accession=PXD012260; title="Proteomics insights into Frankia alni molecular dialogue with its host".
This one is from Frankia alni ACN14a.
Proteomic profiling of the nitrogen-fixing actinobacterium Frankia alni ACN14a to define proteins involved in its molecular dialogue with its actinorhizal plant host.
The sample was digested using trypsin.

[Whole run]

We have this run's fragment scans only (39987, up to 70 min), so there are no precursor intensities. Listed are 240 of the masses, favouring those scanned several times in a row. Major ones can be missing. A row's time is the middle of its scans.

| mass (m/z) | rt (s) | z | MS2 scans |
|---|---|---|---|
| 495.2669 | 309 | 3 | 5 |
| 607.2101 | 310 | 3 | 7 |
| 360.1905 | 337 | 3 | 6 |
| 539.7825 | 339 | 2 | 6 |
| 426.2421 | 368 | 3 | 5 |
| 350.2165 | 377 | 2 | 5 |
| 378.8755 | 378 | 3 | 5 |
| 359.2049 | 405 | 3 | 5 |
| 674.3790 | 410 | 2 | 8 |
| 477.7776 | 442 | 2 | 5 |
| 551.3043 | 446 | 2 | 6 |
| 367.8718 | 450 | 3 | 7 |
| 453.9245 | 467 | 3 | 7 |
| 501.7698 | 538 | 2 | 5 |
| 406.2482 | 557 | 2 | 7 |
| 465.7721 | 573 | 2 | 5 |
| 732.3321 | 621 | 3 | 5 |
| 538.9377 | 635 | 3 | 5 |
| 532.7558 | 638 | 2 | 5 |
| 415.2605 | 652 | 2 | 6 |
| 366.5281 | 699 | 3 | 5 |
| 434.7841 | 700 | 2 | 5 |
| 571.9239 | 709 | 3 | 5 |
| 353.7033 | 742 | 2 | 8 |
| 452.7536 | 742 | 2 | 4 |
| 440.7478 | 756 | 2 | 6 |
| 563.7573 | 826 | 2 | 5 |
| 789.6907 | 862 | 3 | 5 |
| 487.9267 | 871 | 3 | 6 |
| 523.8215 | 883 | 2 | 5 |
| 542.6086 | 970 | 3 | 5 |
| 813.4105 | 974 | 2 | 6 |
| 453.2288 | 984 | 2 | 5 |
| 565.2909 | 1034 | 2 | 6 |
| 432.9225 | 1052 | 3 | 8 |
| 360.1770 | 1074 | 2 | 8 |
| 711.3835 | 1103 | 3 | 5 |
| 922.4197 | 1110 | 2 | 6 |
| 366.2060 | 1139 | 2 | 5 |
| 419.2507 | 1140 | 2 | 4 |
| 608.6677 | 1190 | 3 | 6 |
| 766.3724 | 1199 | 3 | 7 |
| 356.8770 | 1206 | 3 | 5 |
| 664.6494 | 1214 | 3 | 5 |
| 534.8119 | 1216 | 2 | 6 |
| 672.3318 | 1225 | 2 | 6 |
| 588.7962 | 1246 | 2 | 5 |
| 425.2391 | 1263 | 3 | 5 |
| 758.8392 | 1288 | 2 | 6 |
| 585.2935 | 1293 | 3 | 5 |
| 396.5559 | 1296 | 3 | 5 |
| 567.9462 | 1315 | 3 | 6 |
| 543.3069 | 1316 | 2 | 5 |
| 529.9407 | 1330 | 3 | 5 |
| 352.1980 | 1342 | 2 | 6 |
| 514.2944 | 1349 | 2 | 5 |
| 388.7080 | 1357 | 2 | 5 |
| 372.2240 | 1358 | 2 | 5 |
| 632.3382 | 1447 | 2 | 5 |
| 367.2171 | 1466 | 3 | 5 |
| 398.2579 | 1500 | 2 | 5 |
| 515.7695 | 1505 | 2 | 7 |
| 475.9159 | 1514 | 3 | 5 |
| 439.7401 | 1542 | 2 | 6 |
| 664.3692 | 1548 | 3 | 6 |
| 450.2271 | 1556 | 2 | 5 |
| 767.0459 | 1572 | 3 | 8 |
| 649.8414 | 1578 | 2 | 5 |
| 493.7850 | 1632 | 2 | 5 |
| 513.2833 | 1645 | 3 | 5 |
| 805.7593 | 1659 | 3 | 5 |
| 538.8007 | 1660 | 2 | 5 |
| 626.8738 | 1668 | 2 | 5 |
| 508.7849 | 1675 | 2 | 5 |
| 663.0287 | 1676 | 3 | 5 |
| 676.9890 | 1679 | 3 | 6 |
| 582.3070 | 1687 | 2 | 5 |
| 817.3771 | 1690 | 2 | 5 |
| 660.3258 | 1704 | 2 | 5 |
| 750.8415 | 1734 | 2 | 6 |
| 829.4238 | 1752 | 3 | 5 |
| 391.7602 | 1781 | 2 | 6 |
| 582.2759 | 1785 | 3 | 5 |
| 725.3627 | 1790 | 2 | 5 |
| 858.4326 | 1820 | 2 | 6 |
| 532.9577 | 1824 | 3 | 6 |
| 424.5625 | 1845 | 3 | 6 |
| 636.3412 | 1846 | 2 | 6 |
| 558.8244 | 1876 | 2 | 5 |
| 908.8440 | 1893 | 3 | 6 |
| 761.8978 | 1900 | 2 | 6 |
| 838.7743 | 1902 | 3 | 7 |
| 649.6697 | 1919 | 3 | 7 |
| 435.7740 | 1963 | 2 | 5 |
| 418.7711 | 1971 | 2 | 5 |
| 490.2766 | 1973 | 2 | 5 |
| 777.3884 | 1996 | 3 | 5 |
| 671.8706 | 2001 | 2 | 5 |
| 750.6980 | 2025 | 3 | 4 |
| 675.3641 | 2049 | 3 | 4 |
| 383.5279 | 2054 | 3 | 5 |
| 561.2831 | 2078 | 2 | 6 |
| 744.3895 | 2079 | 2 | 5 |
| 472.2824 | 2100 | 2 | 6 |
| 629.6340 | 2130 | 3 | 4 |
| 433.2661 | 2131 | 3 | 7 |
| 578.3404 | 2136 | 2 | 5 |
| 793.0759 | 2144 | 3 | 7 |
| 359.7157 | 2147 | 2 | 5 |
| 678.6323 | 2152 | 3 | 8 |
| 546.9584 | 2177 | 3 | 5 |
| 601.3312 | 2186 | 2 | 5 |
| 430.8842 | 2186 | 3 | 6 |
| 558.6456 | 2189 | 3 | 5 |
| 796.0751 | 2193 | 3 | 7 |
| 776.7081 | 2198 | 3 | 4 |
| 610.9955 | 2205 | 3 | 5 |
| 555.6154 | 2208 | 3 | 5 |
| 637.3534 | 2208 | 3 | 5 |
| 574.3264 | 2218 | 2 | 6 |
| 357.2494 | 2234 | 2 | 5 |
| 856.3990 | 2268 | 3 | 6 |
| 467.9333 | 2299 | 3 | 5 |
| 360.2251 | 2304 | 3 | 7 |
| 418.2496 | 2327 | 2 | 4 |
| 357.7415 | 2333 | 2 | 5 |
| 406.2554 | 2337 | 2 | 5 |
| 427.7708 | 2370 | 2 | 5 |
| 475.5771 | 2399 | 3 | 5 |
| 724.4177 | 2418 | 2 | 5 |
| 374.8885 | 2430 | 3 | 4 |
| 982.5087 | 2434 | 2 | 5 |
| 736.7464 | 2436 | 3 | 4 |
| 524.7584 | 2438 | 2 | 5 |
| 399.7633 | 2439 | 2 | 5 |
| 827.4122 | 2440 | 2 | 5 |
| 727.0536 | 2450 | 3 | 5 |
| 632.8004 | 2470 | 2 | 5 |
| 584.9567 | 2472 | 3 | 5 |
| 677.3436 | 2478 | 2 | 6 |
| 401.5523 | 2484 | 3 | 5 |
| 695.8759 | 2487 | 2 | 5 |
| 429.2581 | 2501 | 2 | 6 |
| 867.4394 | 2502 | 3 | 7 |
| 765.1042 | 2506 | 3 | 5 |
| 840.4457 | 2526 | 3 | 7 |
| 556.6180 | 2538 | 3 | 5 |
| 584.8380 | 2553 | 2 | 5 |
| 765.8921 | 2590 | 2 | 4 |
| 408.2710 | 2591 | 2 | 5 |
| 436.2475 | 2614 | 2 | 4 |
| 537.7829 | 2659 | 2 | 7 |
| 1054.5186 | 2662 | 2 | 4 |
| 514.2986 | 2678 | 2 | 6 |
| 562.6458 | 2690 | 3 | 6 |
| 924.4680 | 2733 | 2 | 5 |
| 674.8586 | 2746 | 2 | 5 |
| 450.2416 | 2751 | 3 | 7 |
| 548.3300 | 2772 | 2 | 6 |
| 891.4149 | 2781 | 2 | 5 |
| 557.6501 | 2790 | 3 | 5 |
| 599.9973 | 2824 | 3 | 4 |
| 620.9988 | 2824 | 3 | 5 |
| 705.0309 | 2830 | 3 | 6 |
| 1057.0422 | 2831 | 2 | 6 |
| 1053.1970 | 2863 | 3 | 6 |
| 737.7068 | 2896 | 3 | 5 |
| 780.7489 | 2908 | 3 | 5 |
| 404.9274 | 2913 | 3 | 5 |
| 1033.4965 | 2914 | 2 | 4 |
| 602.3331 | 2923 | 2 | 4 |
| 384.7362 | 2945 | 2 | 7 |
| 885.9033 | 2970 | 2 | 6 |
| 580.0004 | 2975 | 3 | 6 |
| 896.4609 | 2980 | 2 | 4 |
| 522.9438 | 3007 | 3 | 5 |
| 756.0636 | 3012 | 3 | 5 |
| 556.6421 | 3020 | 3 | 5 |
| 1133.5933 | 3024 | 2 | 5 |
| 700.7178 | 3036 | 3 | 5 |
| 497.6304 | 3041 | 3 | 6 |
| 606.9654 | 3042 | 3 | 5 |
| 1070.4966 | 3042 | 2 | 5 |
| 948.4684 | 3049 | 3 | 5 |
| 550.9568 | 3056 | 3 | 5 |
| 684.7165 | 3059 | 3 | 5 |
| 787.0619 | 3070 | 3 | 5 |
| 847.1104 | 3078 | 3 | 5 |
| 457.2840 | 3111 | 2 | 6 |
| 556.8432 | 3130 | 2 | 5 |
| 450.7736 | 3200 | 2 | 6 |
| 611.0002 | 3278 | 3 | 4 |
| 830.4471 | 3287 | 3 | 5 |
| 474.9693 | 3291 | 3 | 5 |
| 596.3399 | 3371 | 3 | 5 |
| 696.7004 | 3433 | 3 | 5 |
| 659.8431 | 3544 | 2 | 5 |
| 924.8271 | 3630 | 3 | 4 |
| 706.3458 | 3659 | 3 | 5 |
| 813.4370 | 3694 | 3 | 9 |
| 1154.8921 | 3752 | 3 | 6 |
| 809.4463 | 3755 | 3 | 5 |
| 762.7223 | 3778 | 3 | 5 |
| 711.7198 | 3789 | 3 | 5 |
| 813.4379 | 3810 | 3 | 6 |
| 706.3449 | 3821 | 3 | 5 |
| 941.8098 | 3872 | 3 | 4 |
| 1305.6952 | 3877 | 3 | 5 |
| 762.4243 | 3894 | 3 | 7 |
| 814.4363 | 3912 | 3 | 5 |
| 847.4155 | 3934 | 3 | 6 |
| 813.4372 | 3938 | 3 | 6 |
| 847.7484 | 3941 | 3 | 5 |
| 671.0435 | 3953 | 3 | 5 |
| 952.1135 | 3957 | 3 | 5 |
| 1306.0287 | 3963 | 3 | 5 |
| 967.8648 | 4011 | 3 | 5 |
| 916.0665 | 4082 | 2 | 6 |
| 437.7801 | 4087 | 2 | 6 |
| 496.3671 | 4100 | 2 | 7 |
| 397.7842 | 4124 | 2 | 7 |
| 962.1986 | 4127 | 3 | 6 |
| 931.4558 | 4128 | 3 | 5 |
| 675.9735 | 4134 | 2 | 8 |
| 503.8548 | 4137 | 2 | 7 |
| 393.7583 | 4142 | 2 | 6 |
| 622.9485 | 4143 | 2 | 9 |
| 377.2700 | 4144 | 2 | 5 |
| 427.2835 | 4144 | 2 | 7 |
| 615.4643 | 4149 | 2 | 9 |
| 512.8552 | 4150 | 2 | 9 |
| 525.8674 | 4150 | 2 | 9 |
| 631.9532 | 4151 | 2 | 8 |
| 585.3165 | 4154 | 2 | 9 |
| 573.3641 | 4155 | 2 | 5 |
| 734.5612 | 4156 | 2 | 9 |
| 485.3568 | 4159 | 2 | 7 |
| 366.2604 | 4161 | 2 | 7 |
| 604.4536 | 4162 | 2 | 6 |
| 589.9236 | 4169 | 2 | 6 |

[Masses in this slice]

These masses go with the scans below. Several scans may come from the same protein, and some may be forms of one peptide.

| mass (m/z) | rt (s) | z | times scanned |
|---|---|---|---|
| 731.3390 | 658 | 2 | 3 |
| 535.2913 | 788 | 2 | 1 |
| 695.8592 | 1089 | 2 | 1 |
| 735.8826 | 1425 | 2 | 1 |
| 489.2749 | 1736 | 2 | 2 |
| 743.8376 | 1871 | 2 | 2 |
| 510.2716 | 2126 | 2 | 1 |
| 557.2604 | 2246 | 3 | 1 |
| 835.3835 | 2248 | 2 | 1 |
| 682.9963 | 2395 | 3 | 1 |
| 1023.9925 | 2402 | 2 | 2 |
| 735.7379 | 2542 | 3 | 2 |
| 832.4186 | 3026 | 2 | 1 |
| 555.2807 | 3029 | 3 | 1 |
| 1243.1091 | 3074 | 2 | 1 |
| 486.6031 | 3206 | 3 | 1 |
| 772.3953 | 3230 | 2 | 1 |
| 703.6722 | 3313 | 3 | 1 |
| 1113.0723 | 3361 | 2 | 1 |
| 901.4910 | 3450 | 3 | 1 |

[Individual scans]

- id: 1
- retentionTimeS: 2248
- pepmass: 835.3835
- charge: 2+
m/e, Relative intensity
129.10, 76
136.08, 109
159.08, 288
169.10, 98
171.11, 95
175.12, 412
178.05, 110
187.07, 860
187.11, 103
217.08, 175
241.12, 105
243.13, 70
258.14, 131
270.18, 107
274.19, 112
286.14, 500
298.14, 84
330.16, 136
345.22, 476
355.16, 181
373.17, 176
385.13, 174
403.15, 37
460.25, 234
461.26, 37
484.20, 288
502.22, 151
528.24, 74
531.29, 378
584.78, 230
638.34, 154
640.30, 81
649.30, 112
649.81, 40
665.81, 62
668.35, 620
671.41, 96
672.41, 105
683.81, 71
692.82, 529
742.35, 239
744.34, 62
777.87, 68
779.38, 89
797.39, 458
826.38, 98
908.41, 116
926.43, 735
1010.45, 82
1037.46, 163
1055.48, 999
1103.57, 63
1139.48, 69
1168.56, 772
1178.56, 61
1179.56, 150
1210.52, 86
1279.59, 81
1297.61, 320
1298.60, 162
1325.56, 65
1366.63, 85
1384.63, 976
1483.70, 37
Candidate sequences: {"DAVSELEEEHADAVR": "99%"}
Explained peaks:
| m/z | ion |
|---|---|
| 159.08 | a2+ |
| 169.10 | int VS-H2O |
| 171.11 | int AV |
| 175.12 | y1+ |
| 187.07 | b2+ |
| 187.11 | int VS |
| 217.08 | int SE |
| 243.13 | int EL |
| 258.14 | a3+ |
| 274.19 | y2+ |
| 286.14 | b3+ |
| 330.16 | int SEL |
| 345.22 | y3+ |
| 355.16 | b4-H2O+ |
| 373.17 | b4+ |
| 460.25 | y4+ |
| 484.20 | b5-H2O+ |
| 502.22 | b5+ |
| 528.24 | y9++ |
| 531.29 | y5+ |
| 584.78 | y10++ |
| 640.30 | y11-H2O++ |
| 668.35 | y6+ |
| 683.81 | y12-H2O++ |
| 692.82 | y12++ |
| 742.35 | y13++ |
| 744.34 | b7+ |
| 777.87 | y14++ |
| 779.38 | y7-H2O+ |
| 797.39 | y7+ |
| 826.38 | precursor-H2O++ |
| 926.43 | y8+ |
| 1037.46 | y9-H2O+ |
| 1055.48 | y9+ |
| 1139.48 | b10+ |
| 1168.56 | y10+ |
| 1210.52 | b11+ |
| 1279.59 | y11-H2O+ |
| 1297.61 | y11+ |
| 1325.56 | b12+ |
| 1366.63 | y12-H2O+ |
| 1384.63 | y12+ |
| 1483.70 | y13+ |

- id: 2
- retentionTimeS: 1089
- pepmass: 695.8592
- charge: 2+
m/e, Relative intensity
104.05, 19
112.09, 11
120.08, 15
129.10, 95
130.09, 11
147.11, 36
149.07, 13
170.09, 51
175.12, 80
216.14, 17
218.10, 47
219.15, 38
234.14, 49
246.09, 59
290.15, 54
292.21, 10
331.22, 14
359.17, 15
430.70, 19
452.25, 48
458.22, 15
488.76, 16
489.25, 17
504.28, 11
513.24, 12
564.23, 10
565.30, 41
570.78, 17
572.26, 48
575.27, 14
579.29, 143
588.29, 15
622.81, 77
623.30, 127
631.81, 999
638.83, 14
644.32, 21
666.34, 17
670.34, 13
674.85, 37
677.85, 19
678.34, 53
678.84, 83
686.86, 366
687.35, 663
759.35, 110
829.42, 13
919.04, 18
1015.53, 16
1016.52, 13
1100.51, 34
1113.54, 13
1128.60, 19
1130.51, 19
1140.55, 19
Candidate sequences: {"NMLERDRLESK": "99%"}
Explained peaks:
| m/z | ion |
|---|---|
| 104.05 | immonium M |
| 112.09 | immonium R-NH3 |
| 129.10 | y1-H2O+ |
| 130.09 | y1-NH3+ |
| 147.11 | y1+ |
| 216.14 | y2-H2O+ |
| 218.10 | a2+ |
| 234.14 | y2+ |
| 246.09 | b2+ |
| 359.17 | b3+ |
| 452.25 | y7++ |
| 458.22 | b7++ |
| 570.78 | b9-NH3++ |
| 579.29 | b9++ |
| 622.81 | b10++ |
| 638.83 | y10++ |
| 644.32 | b5+ |
| 686.86 | precursor-H2O++ |
| 687.35 | precursor-NH3++ |
| 759.35 | b6+ |
| 1015.53 | y8-NH3+ |
| 1128.60 | y9-NH3+ |
| 1140.55 | b9-NH3+ |

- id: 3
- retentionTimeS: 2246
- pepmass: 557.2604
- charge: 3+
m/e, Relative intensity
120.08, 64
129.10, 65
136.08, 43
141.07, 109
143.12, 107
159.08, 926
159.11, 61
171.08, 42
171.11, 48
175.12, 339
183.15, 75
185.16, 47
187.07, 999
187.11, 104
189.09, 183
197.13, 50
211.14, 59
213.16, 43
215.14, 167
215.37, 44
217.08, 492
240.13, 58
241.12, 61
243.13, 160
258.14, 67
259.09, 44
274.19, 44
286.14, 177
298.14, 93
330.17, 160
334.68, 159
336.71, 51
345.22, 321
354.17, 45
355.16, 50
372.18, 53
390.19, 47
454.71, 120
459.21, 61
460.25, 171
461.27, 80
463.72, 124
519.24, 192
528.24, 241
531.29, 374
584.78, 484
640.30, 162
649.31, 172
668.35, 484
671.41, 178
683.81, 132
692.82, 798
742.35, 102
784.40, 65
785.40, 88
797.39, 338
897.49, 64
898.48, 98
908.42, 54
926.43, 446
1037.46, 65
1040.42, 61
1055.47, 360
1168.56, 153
The same neutral mass as scan 1, at another charge and at about the same time. The peaks in common include scan 1's y7+, y8+, y9+, y9++, y10+, y10++, y12++ and y13++.
Candidate sequences: {"DAVSELEEEHADAVR": "99%"}
Explained peaks:
| m/z | ion |
|---|---|
| 143.12 | int AV-CO |
| 159.08 | a2+ |
| 159.11 | int VS-CO |
| 171.11 | int AV |
| 175.12 | y1+ |
| 187.07 | b2+ |
| 187.11 | int VS |
| 189.09 | int SE-CO |
| 215.14 | int EL-CO |
| 217.08 | int SE |
| 243.13 | int EL |
| 258.14 | a3+ |
| 259.09 | int EE |
| 274.19 | y2+ |
| 286.14 | b3+ |
| 330.17 | int SEL |
| 334.68 | y6++ |
| 345.22 | y3+ |
| 354.17 | int ELE-H2O |
| 355.16 | b4-H2O+ |
| 372.18 | int ELE |
| 390.19 | y7-H2O++ |
| 454.71 | y8-H2O++ |
| 459.21 | int SELE |
| 460.25 | y4+ |
| 463.72 | y8++ |
| 519.24 | y9-H2O++ |
| 528.24 | y9++ |
| 531.29 | y5+ |
| 584.78 | y10++ |
| 640.30 | y11-H2O++ |
| 649.31 | y11++ |
| 668.35 | y6+ |
| 683.81 | y12-H2O++ |
| 692.82 | y12++ |
| 742.35 | y13++ |
| 797.39 | y7+ |
| 908.42 | y8-H2O+ |
| 926.43 | y8+ |
| 1037.46 | y9-H2O+ |
| 1055.47 | y9+ |
| 1168.56 | y10+ |

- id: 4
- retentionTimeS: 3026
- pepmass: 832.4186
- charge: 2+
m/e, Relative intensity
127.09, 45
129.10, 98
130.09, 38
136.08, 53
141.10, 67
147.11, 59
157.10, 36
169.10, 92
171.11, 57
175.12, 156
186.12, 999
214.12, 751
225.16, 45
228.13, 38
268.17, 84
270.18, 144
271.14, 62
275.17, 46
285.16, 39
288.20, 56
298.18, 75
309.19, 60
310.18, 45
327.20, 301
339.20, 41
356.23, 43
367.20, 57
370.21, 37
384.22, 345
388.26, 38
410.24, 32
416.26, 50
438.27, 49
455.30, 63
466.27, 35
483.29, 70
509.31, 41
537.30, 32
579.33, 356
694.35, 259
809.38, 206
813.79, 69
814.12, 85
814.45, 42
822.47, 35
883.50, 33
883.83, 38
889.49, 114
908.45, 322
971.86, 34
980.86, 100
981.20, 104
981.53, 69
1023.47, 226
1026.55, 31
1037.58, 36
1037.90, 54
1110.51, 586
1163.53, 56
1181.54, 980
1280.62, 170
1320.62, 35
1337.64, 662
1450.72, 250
Candidate sequences: {"NVLGVASDVDDYQIR": "99%"}
Explained peaks:
| m/z | ion |
|---|---|
| 129.10 | int GV-CO |
| 136.08 | immonium Y |
| 157.10 | int GV |
| 171.11 | int LG |
| 175.12 | y1+ |
| 186.12 | a2+ |
| 214.12 | b2+ |
| 228.13 | int GVA |
| 270.18 | int VLG |
| 288.20 | y2+ |
| 309.19 | b3-H2O+ |
| 310.18 | b3-NH3+ |
| 327.20 | b3+ |
| 356.23 | a4+ |
| 367.20 | b4-NH3+ |
| 384.22 | b4+ |
| 416.26 | y3+ |
| 466.27 | b5-NH3+ |
| 483.29 | b5+ |
| 537.30 | b6-NH3+ |
| 579.33 | y4+ |
| 694.35 | y5+ |
| 809.38 | y6+ |
| 908.45 | y7+ |
| 1023.47 | y8+ |
| 1110.51 | y9+ |
| 1163.53 | y10-H2O+ |
| 1181.54 | y10+ |
| 1280.62 | y11+ |
| 1337.64 | y12+ |
| 1450.72 | y13+ |

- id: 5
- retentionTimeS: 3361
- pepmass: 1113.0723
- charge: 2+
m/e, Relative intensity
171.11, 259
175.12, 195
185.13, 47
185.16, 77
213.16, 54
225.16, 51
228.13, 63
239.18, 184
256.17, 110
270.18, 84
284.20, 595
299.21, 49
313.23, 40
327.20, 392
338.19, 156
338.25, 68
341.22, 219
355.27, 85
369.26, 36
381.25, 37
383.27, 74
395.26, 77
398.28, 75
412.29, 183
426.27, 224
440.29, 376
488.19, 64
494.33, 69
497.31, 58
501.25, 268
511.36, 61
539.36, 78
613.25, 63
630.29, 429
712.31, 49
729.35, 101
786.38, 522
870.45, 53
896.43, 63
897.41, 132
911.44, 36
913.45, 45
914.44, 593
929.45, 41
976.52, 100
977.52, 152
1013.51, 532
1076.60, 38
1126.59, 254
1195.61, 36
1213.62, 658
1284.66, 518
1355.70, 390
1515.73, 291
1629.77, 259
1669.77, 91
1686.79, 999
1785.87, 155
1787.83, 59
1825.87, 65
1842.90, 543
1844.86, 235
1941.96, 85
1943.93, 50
Candidate sequences: {"VAIVGVGNC(+57.02)AASLVQGVEYYR": "99%"}
Explained peaks:
| m/z | ion |
|---|---|
| 171.11 | b2+ |
| 175.12 | y1+ |
| 185.13 | int AI |
| 185.16 | int IV-CO |
| 213.16 | int IV |
| 228.13 | int VQ |
| 256.17 | int VGV |
| 270.18 | int IVG |
| 284.20 | b3+ |
| 338.19 | y2+ |
| 341.22 | int LVQ |
| 355.27 | a4+ |
| 383.27 | b4+ |
| 412.29 | a5+ |
| 440.29 | b5+ |
| 501.25 | y3+ |
| 511.36 | a6+ |
| 539.36 | b6+ |
| 630.29 | y4+ |
| 729.35 | y5+ |
| 786.38 | y6+ |
| 870.45 | b9+ |
| 896.43 | y7-H2O+ |
| 897.41 | y7-NH3+ |
| 914.44 | y7+ |
| 1013.51 | y8+ |
| 1126.59 | y9+ |
| 1195.61 | b13-NH3+ |
| 1213.62 | y10+ |
| 1284.66 | y11+ |
| 1355.70 | y12+ |
| 1515.73 | y13+ |
| 1629.77 | y14+ |
| 1669.77 | y15-NH3+ |
| 1686.79 | y15+ |
| 1785.87 | y16+ |
| 1825.87 | y17-NH3+ |
| 1842.90 | y17+ |
| 1941.96 | y18+ |

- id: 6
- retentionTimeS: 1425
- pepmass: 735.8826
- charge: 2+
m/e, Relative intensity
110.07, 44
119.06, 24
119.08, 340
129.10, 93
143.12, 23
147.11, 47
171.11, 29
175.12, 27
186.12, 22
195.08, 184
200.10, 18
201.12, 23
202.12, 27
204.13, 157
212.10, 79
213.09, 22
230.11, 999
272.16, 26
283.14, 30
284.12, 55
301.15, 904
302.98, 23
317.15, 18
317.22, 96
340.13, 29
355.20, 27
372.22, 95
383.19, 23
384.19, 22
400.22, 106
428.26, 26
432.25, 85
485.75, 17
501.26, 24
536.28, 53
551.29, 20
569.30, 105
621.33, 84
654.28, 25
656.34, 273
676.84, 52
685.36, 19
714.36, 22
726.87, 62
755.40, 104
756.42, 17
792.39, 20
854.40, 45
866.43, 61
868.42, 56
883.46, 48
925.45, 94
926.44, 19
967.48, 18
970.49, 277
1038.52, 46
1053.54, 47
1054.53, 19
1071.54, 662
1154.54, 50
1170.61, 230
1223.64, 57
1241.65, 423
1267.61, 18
Candidate sequences: {"TQAVTSQVSHDLGK": "99%"}
Explained peaks:
| m/z | ion |
|---|---|
| 110.07 | immonium H |
| 129.10 | y1-H2O+ |
| 143.12 | int AV-CO |
| 147.11 | y1+ |
| 171.11 | int AV |
| 186.12 | y2-H2O+ |
| 200.10 | int QA |
| 201.12 | int VT |
| 202.12 | a2+ |
| 204.13 | y2+ |
| 212.10 | b2-H2O+ |
| 213.09 | b2-NH3+ |
| 230.11 | b2+ |
| 272.16 | int AVT |
| 283.14 | b3-H2O+ |
| 284.12 | b3-NH3+ |
| 301.15 | b3+ |
| 317.15 | int TSQ |
| 317.22 | y3+ |
| 340.13 | int SHD |
| 372.22 | a4+ |
| 383.19 | b4-NH3+ |
| 400.22 | b4+ |
| 432.25 | y4+ |
| 485.75 | y9++ |
| 501.26 | b5+ |
| 536.28 | y10++ |
| 551.29 | y5-H2O+ |
| 569.30 | y5+ |
| 621.33 | y12++ |
| 656.34 | y6+ |
| 676.84 | y13-NH3++ |
| 685.36 | y13++ |
| 726.87 | precursor-H2O++ |
| 755.40 | y7+ |
| 866.43 | y8-NH3+ |
| 883.46 | y8+ |
| 970.49 | y9+ |
| 1053.54 | y10-H2O+ |
| 1054.53 | y10-NH3+ |
| 1071.54 | y10+ |
| 1154.54 | b11+ |
| 1170.61 | y11+ |
| 1223.64 | y12-H2O+ |
| 1241.65 | y12+ |

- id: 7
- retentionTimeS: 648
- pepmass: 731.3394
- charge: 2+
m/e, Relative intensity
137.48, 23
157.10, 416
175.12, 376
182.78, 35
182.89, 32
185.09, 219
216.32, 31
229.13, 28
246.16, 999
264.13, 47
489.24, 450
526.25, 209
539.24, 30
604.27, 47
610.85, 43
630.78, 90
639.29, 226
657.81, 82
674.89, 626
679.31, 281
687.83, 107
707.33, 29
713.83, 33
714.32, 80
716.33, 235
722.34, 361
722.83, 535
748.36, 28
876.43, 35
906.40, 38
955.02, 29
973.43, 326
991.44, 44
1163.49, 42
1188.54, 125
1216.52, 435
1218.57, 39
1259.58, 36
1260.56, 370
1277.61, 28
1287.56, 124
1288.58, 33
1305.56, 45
Candidate sequences: {"SPPEQYRDNEAR": "99%"}
Explained peaks:
| m/z | ion |
|---|---|
| 157.10 | a2+ |
| 175.12 | y1+ |
| 185.09 | b2+ |
| 229.13 | y2-NH3+ |
| 246.16 | y2+ |
| 264.13 | b3-H2O+ |
| 489.24 | y4+ |
| 526.25 | y8++ |
| 539.24 | b5+ |
| 604.27 | y5+ |
| 630.78 | y10-NH3++ |
| 639.29 | y10++ |
| 679.31 | y11-NH3++ |
| 687.83 | y11++ |
| 722.34 | precursor-H2O++ |
| 722.83 | precursor-NH3++ |
| 906.40 | y7-NH3+ |
| 973.43 | b8+ |
| 1216.52 | b10+ |
| 1259.58 | y10-H2O+ |
| 1260.56 | y10-NH3+ |
| 1287.56 | b11+ |

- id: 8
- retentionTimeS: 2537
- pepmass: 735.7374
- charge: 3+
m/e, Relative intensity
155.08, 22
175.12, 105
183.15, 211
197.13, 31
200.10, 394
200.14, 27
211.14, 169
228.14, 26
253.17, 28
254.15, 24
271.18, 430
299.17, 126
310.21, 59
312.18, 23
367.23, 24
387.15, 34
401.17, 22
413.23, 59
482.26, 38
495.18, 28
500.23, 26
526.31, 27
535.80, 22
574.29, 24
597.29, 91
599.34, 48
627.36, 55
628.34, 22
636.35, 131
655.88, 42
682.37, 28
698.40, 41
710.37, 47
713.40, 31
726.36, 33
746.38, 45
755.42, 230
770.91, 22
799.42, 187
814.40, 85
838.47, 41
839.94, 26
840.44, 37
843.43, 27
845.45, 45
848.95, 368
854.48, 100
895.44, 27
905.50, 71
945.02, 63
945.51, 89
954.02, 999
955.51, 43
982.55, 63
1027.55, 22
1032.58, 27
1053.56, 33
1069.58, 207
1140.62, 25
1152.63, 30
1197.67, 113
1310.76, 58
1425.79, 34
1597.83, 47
Candidate sequences: {"AAGVPIVGDDIKSQVGATITHR": "99%"}
Explained peaks:
| m/z | ion |
|---|---|
| 175.12 | y1+ |
| 183.15 | int PI-CO |
| 197.13 | int VP |
| 200.10 | b3+ |
| 200.14 | int QV-CO |
| 211.14 | int PI |
| 228.14 | int QV |
| 254.15 | int GVP |
| 271.18 | a4+ |
| 299.17 | b4+ |
| 310.21 | int VPI |
| 312.18 | y2+ |
| 367.23 | int GVPI |
| 387.15 | int VGDD |
| 401.17 | int GDDI |
| 413.23 | y3+ |
| 482.26 | int PIVGD |
| 526.31 | y4+ |
| 597.29 | int PIVGDD |
| 599.34 | y11++ |
| 627.36 | y5+ |
| 655.88 | y12++ |
| 698.40 | y6+ |
| 713.40 | y13++ |
| 755.42 | y7+ |
| 770.91 | y14++ |
| 799.42 | y15++ |
| 839.94 | y16-H2O++ |
| 840.44 | y16-H2O++ iso1 |
| 848.95 | y16++ |
| 854.48 | y8+ |
| 905.50 | y17++ |
| 945.02 | y18-H2O++ |
| 945.51 | y18-NH3++ |
| 954.02 | y18++ |
| 982.55 | y9+ |
| 1069.58 | y10+ |
| 1197.67 | y11+ |
| 1310.76 | y12+ |
| 1425.79 | y13+ |
| 1597.83 | y15+ |

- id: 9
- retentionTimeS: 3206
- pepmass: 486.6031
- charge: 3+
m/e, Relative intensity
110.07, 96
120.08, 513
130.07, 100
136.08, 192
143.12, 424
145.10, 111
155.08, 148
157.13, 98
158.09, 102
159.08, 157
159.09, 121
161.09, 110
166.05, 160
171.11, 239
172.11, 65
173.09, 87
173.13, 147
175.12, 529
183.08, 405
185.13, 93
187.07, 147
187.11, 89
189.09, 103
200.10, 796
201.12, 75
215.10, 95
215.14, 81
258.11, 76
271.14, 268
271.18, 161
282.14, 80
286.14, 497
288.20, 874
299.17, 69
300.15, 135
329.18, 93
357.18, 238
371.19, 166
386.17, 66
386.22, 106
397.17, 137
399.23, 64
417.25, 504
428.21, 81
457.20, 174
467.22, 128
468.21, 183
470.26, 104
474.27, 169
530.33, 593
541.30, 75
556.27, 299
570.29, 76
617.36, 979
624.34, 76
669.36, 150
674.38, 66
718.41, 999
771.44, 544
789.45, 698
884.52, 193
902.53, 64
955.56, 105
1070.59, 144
Candidate sequences: {"AQAVDALATSLELR": "99%"}
Explained peaks:
| m/z | ion |
|---|---|
| 143.12 | int AV-CO |
| 145.10 | int AT-CO |
| 155.08 | int AT-H2O |
| 157.13 | int AL-CO |
| 158.09 | y1-NH3+ |
| 159.08 | int DA-CO |
| 161.09 | int TS-CO |
| 171.11 | int AV |
| 172.11 | a2+ |
| 173.09 | int AT |
| 173.13 | int SL-CO |
| 175.12 | y1+ |
| 183.08 | b2-NH3+ |
| 185.13 | int AL |
| 187.07 | int DA |
| 187.11 | int VD-CO |
| 189.09 | int TS |
| 200.10 | b2+ |
| 201.12 | int SL |
| 215.10 | int VD |
| 271.14 | b3+ |
| 271.18 | y2-NH3+ |
| 286.14 | int AVD |
| 288.20 | y2+ |
| 299.17 | int QAV |
| 300.15 | int DAL |
| 357.18 | int AVDA |
| 371.19 | int DALA |
| 386.22 | y7-H2O++ |
| 399.23 | y3-H2O+ |
| 417.25 | y3+ |
| 467.22 | b5-H2O+ |
| 468.21 | b5-NH3+ |
| 530.33 | y4+ |
| 556.27 | b6+ |
| 617.36 | y5+ |
| 669.36 | b7+ |
| 718.41 | y6+ |
| 771.44 | y7-H2O+ |
| 789.45 | y7+ |
| 884.52 | y8-H2O+ |
| 902.53 | y8+ |
| 955.56 | y9-H2O+ |
| 1070.59 | y10-H2O+ |

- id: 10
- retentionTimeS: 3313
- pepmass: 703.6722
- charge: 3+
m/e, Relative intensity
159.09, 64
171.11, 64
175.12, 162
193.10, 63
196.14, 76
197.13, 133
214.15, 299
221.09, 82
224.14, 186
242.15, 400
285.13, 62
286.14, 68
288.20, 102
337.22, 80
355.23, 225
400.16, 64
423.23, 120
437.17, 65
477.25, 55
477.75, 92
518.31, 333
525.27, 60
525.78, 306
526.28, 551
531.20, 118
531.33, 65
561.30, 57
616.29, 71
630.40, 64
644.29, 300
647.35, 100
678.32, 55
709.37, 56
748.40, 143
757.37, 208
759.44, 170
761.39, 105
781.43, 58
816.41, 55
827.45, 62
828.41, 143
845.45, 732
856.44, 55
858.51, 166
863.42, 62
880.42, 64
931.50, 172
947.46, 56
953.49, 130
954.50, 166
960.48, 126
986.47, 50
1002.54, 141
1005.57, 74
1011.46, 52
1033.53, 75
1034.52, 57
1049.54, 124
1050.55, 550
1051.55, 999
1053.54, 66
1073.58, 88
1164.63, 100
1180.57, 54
Candidate sequences: {"HFDMILATGYDPTEPVFR": "99%"}
Explained peaks:
| m/z | ion |
|---|---|
| 175.12 | y1+ |
| 285.13 | b2+ |
| 400.16 | b3+ |
| 423.23 | y7++ |
| 437.17 | int TGYD |
| 518.31 | y4+ |
| 531.20 | b4+ |
| 616.29 | a5+ |
| 644.29 | b5+ |
| 647.35 | y5+ |
| 748.40 | y6+ |
| 757.37 | b6+ |
| 827.45 | y7-H2O+ |
| 828.41 | b7+ |
| 845.45 | y7+ |
| 960.48 | y8+ |

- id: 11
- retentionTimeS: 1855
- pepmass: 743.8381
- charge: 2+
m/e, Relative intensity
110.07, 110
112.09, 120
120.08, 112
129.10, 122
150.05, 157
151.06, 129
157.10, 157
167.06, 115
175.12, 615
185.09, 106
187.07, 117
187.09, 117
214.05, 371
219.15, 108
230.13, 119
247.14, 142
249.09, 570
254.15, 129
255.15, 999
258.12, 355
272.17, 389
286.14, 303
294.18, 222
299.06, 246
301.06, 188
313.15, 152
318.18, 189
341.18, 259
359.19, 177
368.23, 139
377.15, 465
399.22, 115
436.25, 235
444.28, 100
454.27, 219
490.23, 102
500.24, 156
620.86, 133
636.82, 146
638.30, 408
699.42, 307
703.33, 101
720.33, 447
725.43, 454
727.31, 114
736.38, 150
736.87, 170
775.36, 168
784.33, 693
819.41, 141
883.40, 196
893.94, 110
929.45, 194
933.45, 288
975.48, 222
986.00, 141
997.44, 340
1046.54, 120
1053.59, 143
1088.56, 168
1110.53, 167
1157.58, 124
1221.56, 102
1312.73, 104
Candidate sequences: {"TM(+15.99)QLNVGGNM(+15.99)DFK": "99%"}
Explained peaks:
| m/z | ion |
|---|---|
| 120.08 | immonium F |
| 129.10 | y1-H2O+ |
| 185.09 | b2-CH4SO+ |
| 249.09 | b2+ |
| 294.18 | y2+ |
| 313.15 | b3-CH4SO+ |
| 377.15 | b3+ |
| 490.23 | b4+ |
| 720.33 | y7-CH4SO+ |
| 727.31 | y6+ |
| 784.33 | y7+ |
| 883.40 | y8+ |
| 933.45 | y9-CH4SO+ |
| 997.44 | y9+ |
| 1110.53 | y10+ |
| 1221.56 | y11-NH3+ |

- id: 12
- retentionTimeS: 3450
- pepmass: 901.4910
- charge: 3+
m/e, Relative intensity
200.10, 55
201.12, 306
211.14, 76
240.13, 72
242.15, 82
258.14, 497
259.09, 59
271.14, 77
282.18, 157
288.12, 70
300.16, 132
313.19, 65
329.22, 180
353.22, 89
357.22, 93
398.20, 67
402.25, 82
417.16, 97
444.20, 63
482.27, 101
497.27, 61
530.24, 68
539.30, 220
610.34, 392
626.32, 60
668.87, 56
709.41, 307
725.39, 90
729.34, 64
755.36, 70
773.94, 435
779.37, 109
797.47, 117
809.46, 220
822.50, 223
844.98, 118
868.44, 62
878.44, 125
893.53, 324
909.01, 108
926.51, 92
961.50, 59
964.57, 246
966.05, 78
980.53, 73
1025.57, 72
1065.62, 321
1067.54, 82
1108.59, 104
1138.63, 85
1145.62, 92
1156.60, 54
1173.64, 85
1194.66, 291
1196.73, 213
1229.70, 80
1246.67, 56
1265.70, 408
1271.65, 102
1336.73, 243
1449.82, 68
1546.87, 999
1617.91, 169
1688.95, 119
Candidate sequences: {"TVGVSAEELQAAPLAAETAALVAHNIR": "99%"}
Explained peaks:
| m/z | ion |
|---|---|
| 200.10 | int QA |
| 201.12 | b2+ |
| 211.14 | int PL |
| 240.13 | b3-H2O+ |
| 242.15 | int LQ |
| 258.14 | b3+ |
| 259.09 | int EE |
| 271.14 | int QAA |
| 282.18 | int APL |
| 288.12 | int SAE |
| 313.19 | int LQA |
| 329.22 | a4+ |
| 353.22 | int AAPL |
| 357.22 | b4+ |
| 402.25 | y3+ |
| 417.16 | int SAEE |
| 497.27 | b6-H2O+ |
| 539.30 | y4+ |
| 610.34 | y5+ |
| 626.32 | b7-H2O+ |
| 668.87 | y13++ |
| 709.41 | y6+ |
| 755.36 | b8-H2O+ |
| 773.94 | y15++ |
| 809.46 | y16++ |
| 822.50 | y7+ |
| 844.98 | y17++ |
| 868.44 | b9-H2O+ |
| 893.53 | y8+ |
| 909.01 | y18++ |
| 964.57 | y9+ |
| 1065.62 | y10+ |
| 1067.54 | b11-H2O+ |
| 1194.66 | y11+ |
| 1265.70 | y12+ |
| 1336.73 | y13+ |
| 1449.82 | y14+ |
| 1546.87 | y15+ |
| 1617.91 | y16+ |
| 1688.95 | y17+ |

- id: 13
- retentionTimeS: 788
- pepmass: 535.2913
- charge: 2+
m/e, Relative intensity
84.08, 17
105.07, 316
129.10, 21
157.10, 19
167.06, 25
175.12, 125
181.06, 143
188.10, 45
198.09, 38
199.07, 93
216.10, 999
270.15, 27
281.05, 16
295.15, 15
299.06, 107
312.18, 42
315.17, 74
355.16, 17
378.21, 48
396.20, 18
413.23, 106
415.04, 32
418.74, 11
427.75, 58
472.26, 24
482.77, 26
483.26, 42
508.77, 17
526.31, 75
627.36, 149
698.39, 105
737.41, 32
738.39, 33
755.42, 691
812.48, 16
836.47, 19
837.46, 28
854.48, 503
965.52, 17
Relative to scan 8, this peptide measures about 1135.62 Da lighter. Shared peaks include scan 8's y1+, y2+, y3+, y4+, y5+, y6+, y7+ and y8+.
Candidate sequences: {"SQVGATITHR": "99%"}
Explained peaks:
| m/z | ion |
|---|---|
| 129.10 | int VG-CO |
| 157.10 | int VG |
| 175.12 | y1+ |
| 188.10 | a2+ |
| 198.09 | b2-H2O+ |
| 199.07 | b2-NH3+ |
| 216.10 | b2+ |
| 295.15 | y2-NH3+ |
| 312.18 | y2+ |
| 315.17 | b3+ |
| 355.16 | b4-NH3+ |
| 378.21 | y7++ |
| 396.20 | y3-NH3+ |
| 413.23 | y3+ |
| 418.74 | y8-H2O++ |
| 427.75 | y8++ |
| 482.77 | y9-H2O++ |
| 483.26 | y9-NH3++ |
| 526.31 | y4+ |
| 627.36 | y5+ |
| 698.39 | y6+ |
| 737.41 | y7-H2O+ |
| 738.39 | y7-NH3+ |
| 755.42 | y7+ |
| 836.47 | y8-H2O+ |
| 837.46 | y8-NH3+ |
| 854.48 | y8+ |
| 965.52 | y9-NH3+ |

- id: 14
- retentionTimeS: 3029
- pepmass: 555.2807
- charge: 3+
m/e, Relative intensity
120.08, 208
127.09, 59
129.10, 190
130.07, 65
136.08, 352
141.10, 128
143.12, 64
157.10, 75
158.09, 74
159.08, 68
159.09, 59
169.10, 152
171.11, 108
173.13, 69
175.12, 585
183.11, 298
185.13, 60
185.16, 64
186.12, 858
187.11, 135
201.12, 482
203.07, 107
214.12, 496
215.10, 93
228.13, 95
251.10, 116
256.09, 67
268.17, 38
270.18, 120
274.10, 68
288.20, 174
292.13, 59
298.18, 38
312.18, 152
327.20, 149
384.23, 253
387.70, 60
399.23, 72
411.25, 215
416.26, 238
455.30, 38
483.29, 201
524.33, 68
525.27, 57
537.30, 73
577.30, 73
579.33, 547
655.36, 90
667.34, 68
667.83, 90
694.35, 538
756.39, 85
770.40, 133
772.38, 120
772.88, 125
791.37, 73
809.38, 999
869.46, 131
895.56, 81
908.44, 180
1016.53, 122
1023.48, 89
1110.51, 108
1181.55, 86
The same neutral mass as scan 4, in a different charge state and at about the same time. Shared peaks include that scan's y3+, y4+, y5+, y6+, y7+, y8+, y9+ and y10+.
Candidate sequences: {"NVLGVASDVDDYQIR": "99%"}
Explained peaks:
| m/z | ion |
|---|---|
| 129.10 | int GV-CO |
| 136.08 | immonium Y |
| 143.12 | int LG-CO |
| 157.10 | int GV |
| 158.09 | y1-NH3+ |
| 159.08 | int AS |
| 171.11 | int LG |
| 175.12 | y1+ |
| 186.12 | a2+ |
| 187.11 | int DV-CO |
| 203.07 | int SD |
| 214.12 | b2+ |
| 215.10 | int DV |
| 228.13 | int GVA |
| 256.09 | int ASD-H2O |
| 270.18 | int VLG |
| 274.10 | int ASD |
| 288.20 | y2+ |
| 292.13 | int YQ |
| 327.20 | b3+ |
| 384.23 | b4+ |
| 399.23 | y3-NH3+ |
| 416.26 | y3+ |
| 455.30 | a5+ |
| 483.29 | b5+ |
| 537.30 | b6-NH3+ |
| 579.33 | y4+ |
| 694.35 | y5+ |
| 756.39 | b8+ |
| 791.37 | y6-H2O+ |
| 809.38 | y6+ |
| 908.44 | y7+ |
| 1023.48 | y8+ |
| 1110.51 | y9+ |
| 1181.55 | y10+ |

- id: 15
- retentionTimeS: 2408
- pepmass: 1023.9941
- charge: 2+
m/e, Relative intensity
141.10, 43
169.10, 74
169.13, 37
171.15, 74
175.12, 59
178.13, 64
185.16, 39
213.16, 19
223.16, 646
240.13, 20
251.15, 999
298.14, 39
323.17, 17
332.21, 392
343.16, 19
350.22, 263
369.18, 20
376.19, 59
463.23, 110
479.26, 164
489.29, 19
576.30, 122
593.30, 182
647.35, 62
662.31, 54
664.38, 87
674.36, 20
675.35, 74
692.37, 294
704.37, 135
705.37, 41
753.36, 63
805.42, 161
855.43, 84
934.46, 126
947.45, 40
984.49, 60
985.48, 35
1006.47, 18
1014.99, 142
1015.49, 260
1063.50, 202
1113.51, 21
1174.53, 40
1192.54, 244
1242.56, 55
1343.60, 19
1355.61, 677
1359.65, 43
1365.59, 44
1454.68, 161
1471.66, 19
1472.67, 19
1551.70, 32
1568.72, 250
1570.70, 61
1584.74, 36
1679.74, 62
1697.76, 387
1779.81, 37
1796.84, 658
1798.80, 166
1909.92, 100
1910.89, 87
Candidate sequences: {"HLVENVYEEETGALSGSGR": "99%"}
Explained peaks:
| m/z | ion |
|---|---|
| 175.12 | y1+ |
| 185.16 | int LV-CO |
| 213.16 | int LV |
| 223.16 | a2+ |
| 251.15 | b2+ |
| 332.21 | b3-H2O+ |
| 343.16 | int VEN |
| 350.22 | b3+ |
| 376.19 | y4+ |
| 463.23 | y5+ |
| 479.26 | b4+ |
| 593.30 | b5+ |
| 647.35 | y7+ |
| 674.36 | b6-H2O+ |
| 675.35 | b6-NH3+ |
| 692.37 | b6+ |
| 704.37 | y8+ |
| 805.42 | y9+ |
| 855.43 | b7+ |
| 934.46 | y10+ |
| 984.49 | b8+ |
| 1014.99 | precursor-H2O++ |
| 1015.49 | precursor-NH3++ |
| 1063.50 | y11+ |
| 1113.51 | b9+ |
| 1174.53 | y12-H2O+ |
| 1192.54 | y12+ |
| 1242.56 | b10+ |
| 1343.60 | b11+ |
| 1355.61 | y13+ |
| 1454.68 | y14+ |
| 1471.66 | b13+ |
| 1472.67 | b13+ iso1 |
| 1551.70 | y15-NH3+ |
| 1568.72 | y15+ |
| 1584.74 | b14+ |
| 1679.74 | y16-H2O+ |
| 1697.76 | y16+ |
| 1779.81 | y17-NH3+ |
| 1796.84 | y17+ |
| 1798.80 | b17-NH3+ |
| 1909.92 | y18+ |

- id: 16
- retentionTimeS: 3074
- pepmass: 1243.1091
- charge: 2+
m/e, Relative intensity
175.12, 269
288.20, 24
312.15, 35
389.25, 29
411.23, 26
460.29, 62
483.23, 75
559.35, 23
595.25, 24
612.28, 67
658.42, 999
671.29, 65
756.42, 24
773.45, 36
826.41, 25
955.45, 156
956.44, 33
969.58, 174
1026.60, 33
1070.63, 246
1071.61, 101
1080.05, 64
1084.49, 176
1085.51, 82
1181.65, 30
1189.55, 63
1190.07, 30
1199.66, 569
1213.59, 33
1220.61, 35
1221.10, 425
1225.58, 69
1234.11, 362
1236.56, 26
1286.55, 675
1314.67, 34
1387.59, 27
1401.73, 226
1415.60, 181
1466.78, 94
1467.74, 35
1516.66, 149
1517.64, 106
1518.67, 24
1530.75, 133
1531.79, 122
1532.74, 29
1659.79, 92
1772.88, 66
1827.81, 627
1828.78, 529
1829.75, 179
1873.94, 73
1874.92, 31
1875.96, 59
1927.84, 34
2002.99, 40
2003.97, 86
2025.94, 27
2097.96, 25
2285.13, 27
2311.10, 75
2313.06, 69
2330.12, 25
Candidate sequences: {"YYRETIEESDETPVDVVATLR": "99%"}
Explained peaks:
| m/z | ion |
|---|---|
| 175.12 | y1+ |
| 288.20 | y2+ |
| 312.15 | int PVD |
| 389.25 | y3+ |
| 411.23 | int PVDV |
| 460.29 | y4+ |
| 483.23 | b3+ |
| 559.35 | y5+ |
| 595.25 | b4-NH3+ |
| 612.28 | b4+ |
| 658.42 | y6+ |
| 756.42 | y7-NH3+ |
| 773.45 | y7+ |
| 826.41 | b6+ |
| 955.45 | b7+ |
| 969.58 | y9+ |
| 1070.63 | y10+ |
| 1080.05 | y19++ |
| 1084.49 | b8+ |
| 1181.65 | y11-H2O+ |
| 1199.66 | y11+ |
| 1234.11 | precursor-H2O++ |
| 1286.55 | b10+ |
| 1314.67 | y12+ |
| 1401.73 | y13+ |
| 1415.60 | b11+ |
| 1516.66 | b12+ |
| 1530.75 | y14+ |
| 1659.79 | y15+ |
| 1772.88 | y16+ |
| 1827.81 | b15+ |
| 1873.94 | y17+ |
| 2002.99 | y18+ |
| 2025.94 | b17+ |
| 2311.10 | b20+ |

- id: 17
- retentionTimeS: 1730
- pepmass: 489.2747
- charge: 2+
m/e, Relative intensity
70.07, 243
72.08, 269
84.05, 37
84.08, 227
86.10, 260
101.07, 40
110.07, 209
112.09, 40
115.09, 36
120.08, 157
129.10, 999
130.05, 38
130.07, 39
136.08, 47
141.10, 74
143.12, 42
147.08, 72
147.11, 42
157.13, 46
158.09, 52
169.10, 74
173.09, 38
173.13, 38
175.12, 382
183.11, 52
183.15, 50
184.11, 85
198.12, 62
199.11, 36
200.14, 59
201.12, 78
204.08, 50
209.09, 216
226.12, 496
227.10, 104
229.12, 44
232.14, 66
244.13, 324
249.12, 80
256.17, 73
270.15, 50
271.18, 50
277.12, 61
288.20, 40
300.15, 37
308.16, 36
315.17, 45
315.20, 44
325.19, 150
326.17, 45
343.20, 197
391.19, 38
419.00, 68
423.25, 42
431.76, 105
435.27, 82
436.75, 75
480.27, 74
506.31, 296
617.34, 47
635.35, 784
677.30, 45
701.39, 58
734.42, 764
Candidate sequences: {"DKVEAFIR": "99%"}
Explained peaks:
| m/z | ion |
|---|---|
| 72.08 | immonium V |
| 84.05 | immonium E-H2O |
| 84.08 | immonium K-NH3 |
| 86.10 | immonium L/I |
| 112.09 | immonium R-NH3 |
| 120.08 | immonium F |
| 158.09 | y1-NH3+ |
| 175.12 | y1+ |
| 201.12 | int VE-CO |
| 226.12 | b2-H2O+ |
| 227.10 | b2-NH3+ |
| 229.12 | int VE |
| 244.13 | b2+ |
| 271.18 | y2-NH3+ |
| 288.20 | y2+ |
| 300.15 | int VEA |
| 315.20 | a3+ |
| 325.19 | b3-H2O+ |
| 326.17 | b3-NH3+ |
| 343.20 | b3+ |
| 423.25 | y7-NH3++ |
| 431.76 | y7++ |
| 435.27 | y3+ |
| 480.27 | precursor-H2O++ |
| 506.31 | y4+ |
| 617.34 | y5-H2O+ |
| 635.35 | y5+ |
| 734.42 | y6+ |

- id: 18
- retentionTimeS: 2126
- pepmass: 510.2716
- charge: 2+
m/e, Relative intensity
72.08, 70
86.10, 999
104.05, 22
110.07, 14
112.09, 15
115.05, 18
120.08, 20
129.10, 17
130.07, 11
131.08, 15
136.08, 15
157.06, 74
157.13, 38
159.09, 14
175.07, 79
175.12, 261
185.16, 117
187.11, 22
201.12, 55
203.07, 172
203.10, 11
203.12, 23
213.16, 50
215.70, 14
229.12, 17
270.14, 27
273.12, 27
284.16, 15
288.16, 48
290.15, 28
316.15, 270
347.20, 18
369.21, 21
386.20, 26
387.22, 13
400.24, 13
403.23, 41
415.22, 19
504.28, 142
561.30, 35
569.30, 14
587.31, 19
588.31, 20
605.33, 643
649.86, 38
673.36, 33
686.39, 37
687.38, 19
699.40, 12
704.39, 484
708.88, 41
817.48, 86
Candidate sequences: {"SDIVTTLDR": "99%"}
Explained peaks:
| m/z | ion |
|---|---|
| 72.08 | immonium V |
| 86.10 | immonium L/I |
| 112.09 | immonium R-NH3 |
| 175.07 | a2+ |
| 175.12 | y1+ |
| 185.16 | int IV-CO |
| 201.12 | int VT |
| 203.07 | b2+ |
| 203.10 | int TT |
| 213.16 | int IV |
| 229.12 | int DI |
| 273.12 | y2-NH3+ |
| 288.16 | a3+ |
| 290.15 | y2+ |
| 316.15 | b3+ |
| 386.20 | y3-NH3+ |
| 400.24 | y7-H2O++ |
| 403.23 | y3+ |
| 415.22 | b4+ |
| 504.28 | y4+ |
| 587.31 | y5-H2O+ |
| 588.31 | y5-NH3+ |
| 605.33 | y5+ |
| 686.39 | y6-H2O+ |
| 704.39 | y6+ |
| 817.48 | y7+ |

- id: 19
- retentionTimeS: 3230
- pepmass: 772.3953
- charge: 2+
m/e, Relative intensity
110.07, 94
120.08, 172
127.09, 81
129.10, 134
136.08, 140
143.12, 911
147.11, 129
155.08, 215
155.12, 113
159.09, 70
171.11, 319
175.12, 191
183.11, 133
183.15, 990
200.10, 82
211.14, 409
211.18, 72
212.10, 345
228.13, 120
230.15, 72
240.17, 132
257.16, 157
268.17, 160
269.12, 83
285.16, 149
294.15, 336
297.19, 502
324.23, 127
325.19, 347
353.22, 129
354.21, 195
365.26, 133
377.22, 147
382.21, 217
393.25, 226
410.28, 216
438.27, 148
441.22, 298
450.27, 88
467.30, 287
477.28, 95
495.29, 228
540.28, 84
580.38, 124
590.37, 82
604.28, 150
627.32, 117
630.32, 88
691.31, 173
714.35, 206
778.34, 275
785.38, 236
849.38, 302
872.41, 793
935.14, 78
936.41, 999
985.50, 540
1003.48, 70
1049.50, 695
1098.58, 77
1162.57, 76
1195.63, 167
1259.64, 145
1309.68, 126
Candidate sequences: {"GIGGPILSASSYFM(+15.99)K": "99%"}
Explained peaks:
| m/z | ion |
|---|---|
| 120.08 | immonium F |
| 127.09 | int GP-CO |
| 129.10 | y1-H2O+ |
| 136.08 | immonium Y |
| 143.12 | a2+ |
| 147.11 | y1+ |
| 155.08 | int GP |
| 171.11 | b2+ |
| 183.15 | int PI-CO |
| 211.14 | int PI |
| 212.10 | int GGP |
| 228.13 | b3+ |
| 230.15 | y2-CH4SO+ |
| 257.16 | a4+ |
| 268.17 | int GPI |
| 285.16 | b4+ |
| 294.15 | y2+ |
| 324.23 | int PIL |
| 325.19 | int IGGP |
| 354.21 | a5+ |
| 377.22 | y3-CH4SO+ |
| 382.21 | b5+ |
| 441.22 | y3+ |
| 467.30 | a6+ |
| 477.28 | b6-H2O+ |
| 495.29 | b6+ |
| 540.28 | y4-CH4SO+ |
| 590.37 | b7-H2O+ |
| 604.28 | y4+ |
| 627.32 | y5-CH4SO+ |
| 630.32 | y11++ |
| 691.31 | y5+ |
| 714.35 | y6-CH4SO+ |
| 778.34 | y6+ |
| 785.38 | y7-CH4SO+ |
| 849.38 | y7+ |
| 872.41 | y8-CH4SO+ |
| 936.41 | y8+ |
| 985.50 | y9-CH4SO+ |
| 1049.50 | y9+ |
| 1098.58 | y10-CH4SO+ |
| 1195.63 | y11-CH4SO+ |
| 1259.64 | y11+ |
| 1309.68 | y13-CH4SO+ |

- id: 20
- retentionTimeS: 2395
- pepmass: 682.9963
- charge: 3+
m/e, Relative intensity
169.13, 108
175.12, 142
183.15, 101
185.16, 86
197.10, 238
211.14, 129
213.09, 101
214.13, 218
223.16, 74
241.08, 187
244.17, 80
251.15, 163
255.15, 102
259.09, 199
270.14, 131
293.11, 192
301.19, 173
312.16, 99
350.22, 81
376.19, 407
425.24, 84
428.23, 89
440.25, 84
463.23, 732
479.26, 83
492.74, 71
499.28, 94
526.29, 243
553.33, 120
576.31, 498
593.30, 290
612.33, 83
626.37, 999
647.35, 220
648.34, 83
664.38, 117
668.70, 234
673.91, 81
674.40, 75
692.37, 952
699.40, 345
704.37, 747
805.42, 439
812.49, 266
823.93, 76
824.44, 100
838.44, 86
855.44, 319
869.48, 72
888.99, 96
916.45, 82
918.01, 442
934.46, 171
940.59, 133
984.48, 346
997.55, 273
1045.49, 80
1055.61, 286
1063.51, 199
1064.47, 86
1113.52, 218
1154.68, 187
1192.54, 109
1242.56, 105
Same neutral mass as scan 15, in a different charge state and at about the same time. The peaks in common include that scan's y1+, y4+, y5+, y7+, y8+, y9+, y10+ and y12+.
Candidate sequences: {"HLVENVYEEETGALSGSGR": "99%"}
Explained peaks:
| m/z | ion |
|---|---|
| 175.12 | y1+ |
| 214.13 | y2-H2O+ |
| 223.16 | a2+ |
| 241.08 | int EE-H2O |
| 251.15 | b2+ |
| 259.09 | int EE |
| 293.11 | int YE |
| 350.22 | b3+ |
| 376.19 | y4+ |
| 428.23 | b7++ |
| 463.23 | y5+ |
| 479.26 | b4+ |
| 492.74 | b8++ |
| 576.31 | y6+ |
| 593.30 | b5+ |
| 647.35 | y7+ |
| 664.38 | a6+ |
| 692.37 | b6+ |
| 704.37 | y8+ |
| 805.42 | y9+ |
| 855.44 | b7+ |
| 916.45 | y10-H2O+ |
| 934.46 | y10+ |
| 984.48 | b8+ |
| 1045.49 | y11-H2O+ |
| 1113.52 | b9+ |
| 1192.54 | y12+ |
| 1242.56 | b10+ |
Another precursor seems to contribute: IPVDKIGEVIGPK, 2+, precursor 682.91. Ions: b2+ 211.14, y2+ 244.17, y3+ 301.19, b4+ 425.24, b5+ 553.33, y7+ 699.40, y8+ 812.49, y10+ 1055.61, y11+ 1154.68

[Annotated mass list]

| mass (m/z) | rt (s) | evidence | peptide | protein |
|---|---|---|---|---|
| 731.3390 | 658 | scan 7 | SPPEQYRDNEAR | 1L-myo-inositol-1-phosphate synthase (Q0RAQ7) |
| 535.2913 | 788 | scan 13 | SQVGATITHR | 1L-myo-inositol-1-phosphate synthase (Q0RAQ7) |
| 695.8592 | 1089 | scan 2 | NMLERDRLESK | 1L-myo-inositol-1-phosphate synthase (Q0RAQ7) |
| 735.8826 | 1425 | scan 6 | TQAVTSQVSHDLGK | 1L-myo-inositol-1-phosphate synthase (Q0RAQ7) |
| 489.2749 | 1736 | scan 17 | DKVEAFIR | 1L-myo-inositol-1-phosphate synthase (Q0RAQ7) |
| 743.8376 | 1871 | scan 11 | TM(+15.99)QLNVGGNM(+15.99)DFK | 1L-myo-inositol-1-phosphate synthase (Q0RAQ7) |
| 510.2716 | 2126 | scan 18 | SDIVTTLDR | Uncharacterized protein (Q0RGT2) |
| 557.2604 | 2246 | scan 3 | DAVSELEEEHADAVR | Uncharacterized protein (Q0RGT2) |
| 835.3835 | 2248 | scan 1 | DAVSELEEEHADAVR | Uncharacterized protein (Q0RGT2) |
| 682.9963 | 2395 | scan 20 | HLVENVYEEETGALSGSGR | Uncharacterized protein (Q0RGT2) |
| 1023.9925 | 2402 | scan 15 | HLVENVYEEETGALSGSGR | Uncharacterized protein (Q0RGT2) |
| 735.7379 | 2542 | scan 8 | AAGVPIVGDDIKSQVGATITHR | 1L-myo-inositol-1-phosphate synthase (Q0RAQ7) |
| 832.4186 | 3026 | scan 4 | NVLGVASDVDDYQIR | Uncharacterized protein (Q0RGT2) |
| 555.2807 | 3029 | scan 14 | NVLGVASDVDDYQIR | Uncharacterized protein (Q0RGT2) |
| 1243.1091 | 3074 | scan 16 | YYRETIEESDETPVDVVATLR | 1L-myo-inositol-1-phosphate synthase (Q0RAQ7) |
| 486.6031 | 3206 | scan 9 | AQAVDALATSLELR | Uncharacterized protein (Q0RGT2) |
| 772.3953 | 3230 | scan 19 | GIGGPILSASSYFM(+15.99)K | 1L-myo-inositol-1-phosphate synthase (Q0RAQ7) |
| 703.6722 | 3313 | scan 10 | HFDMILATGYDPTEPVFR | Uncharacterized protein (Q0RGT2) |
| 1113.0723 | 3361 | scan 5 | VAIVGVGNC(+57.02)AASLVQGVEYYR | 1L-myo-inositol-1-phosphate synthase (Q0RAQ7) |
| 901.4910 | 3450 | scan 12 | TVGVSAEELQAAPLAAETAALVAHNIR | Uncharacterized protein (Q0RGT2) |

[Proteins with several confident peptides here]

- Scans 1, 3, 4, 9, 10, 12, 14, 15, 18 and 20: 7 peptides of Uncharacterized protein (FRAAL4662, Q0RGT2). These scans cover residues 2-10, 53-67, 69-87, 98-124, 187-201, 215-228 and 231-248 of its 251 residues.
- Scans 2, 5, 6, 7, 8, 11, 13, 16, 17 and 19: 10 peptides of 1L-myo-inositol-1-phosphate synthase (FRAAL6860, Q0RAQ7). These scans cover residues 6-26, 103-123, 176-197, 213-236, 241-254 and 320-354 of its 357 residues.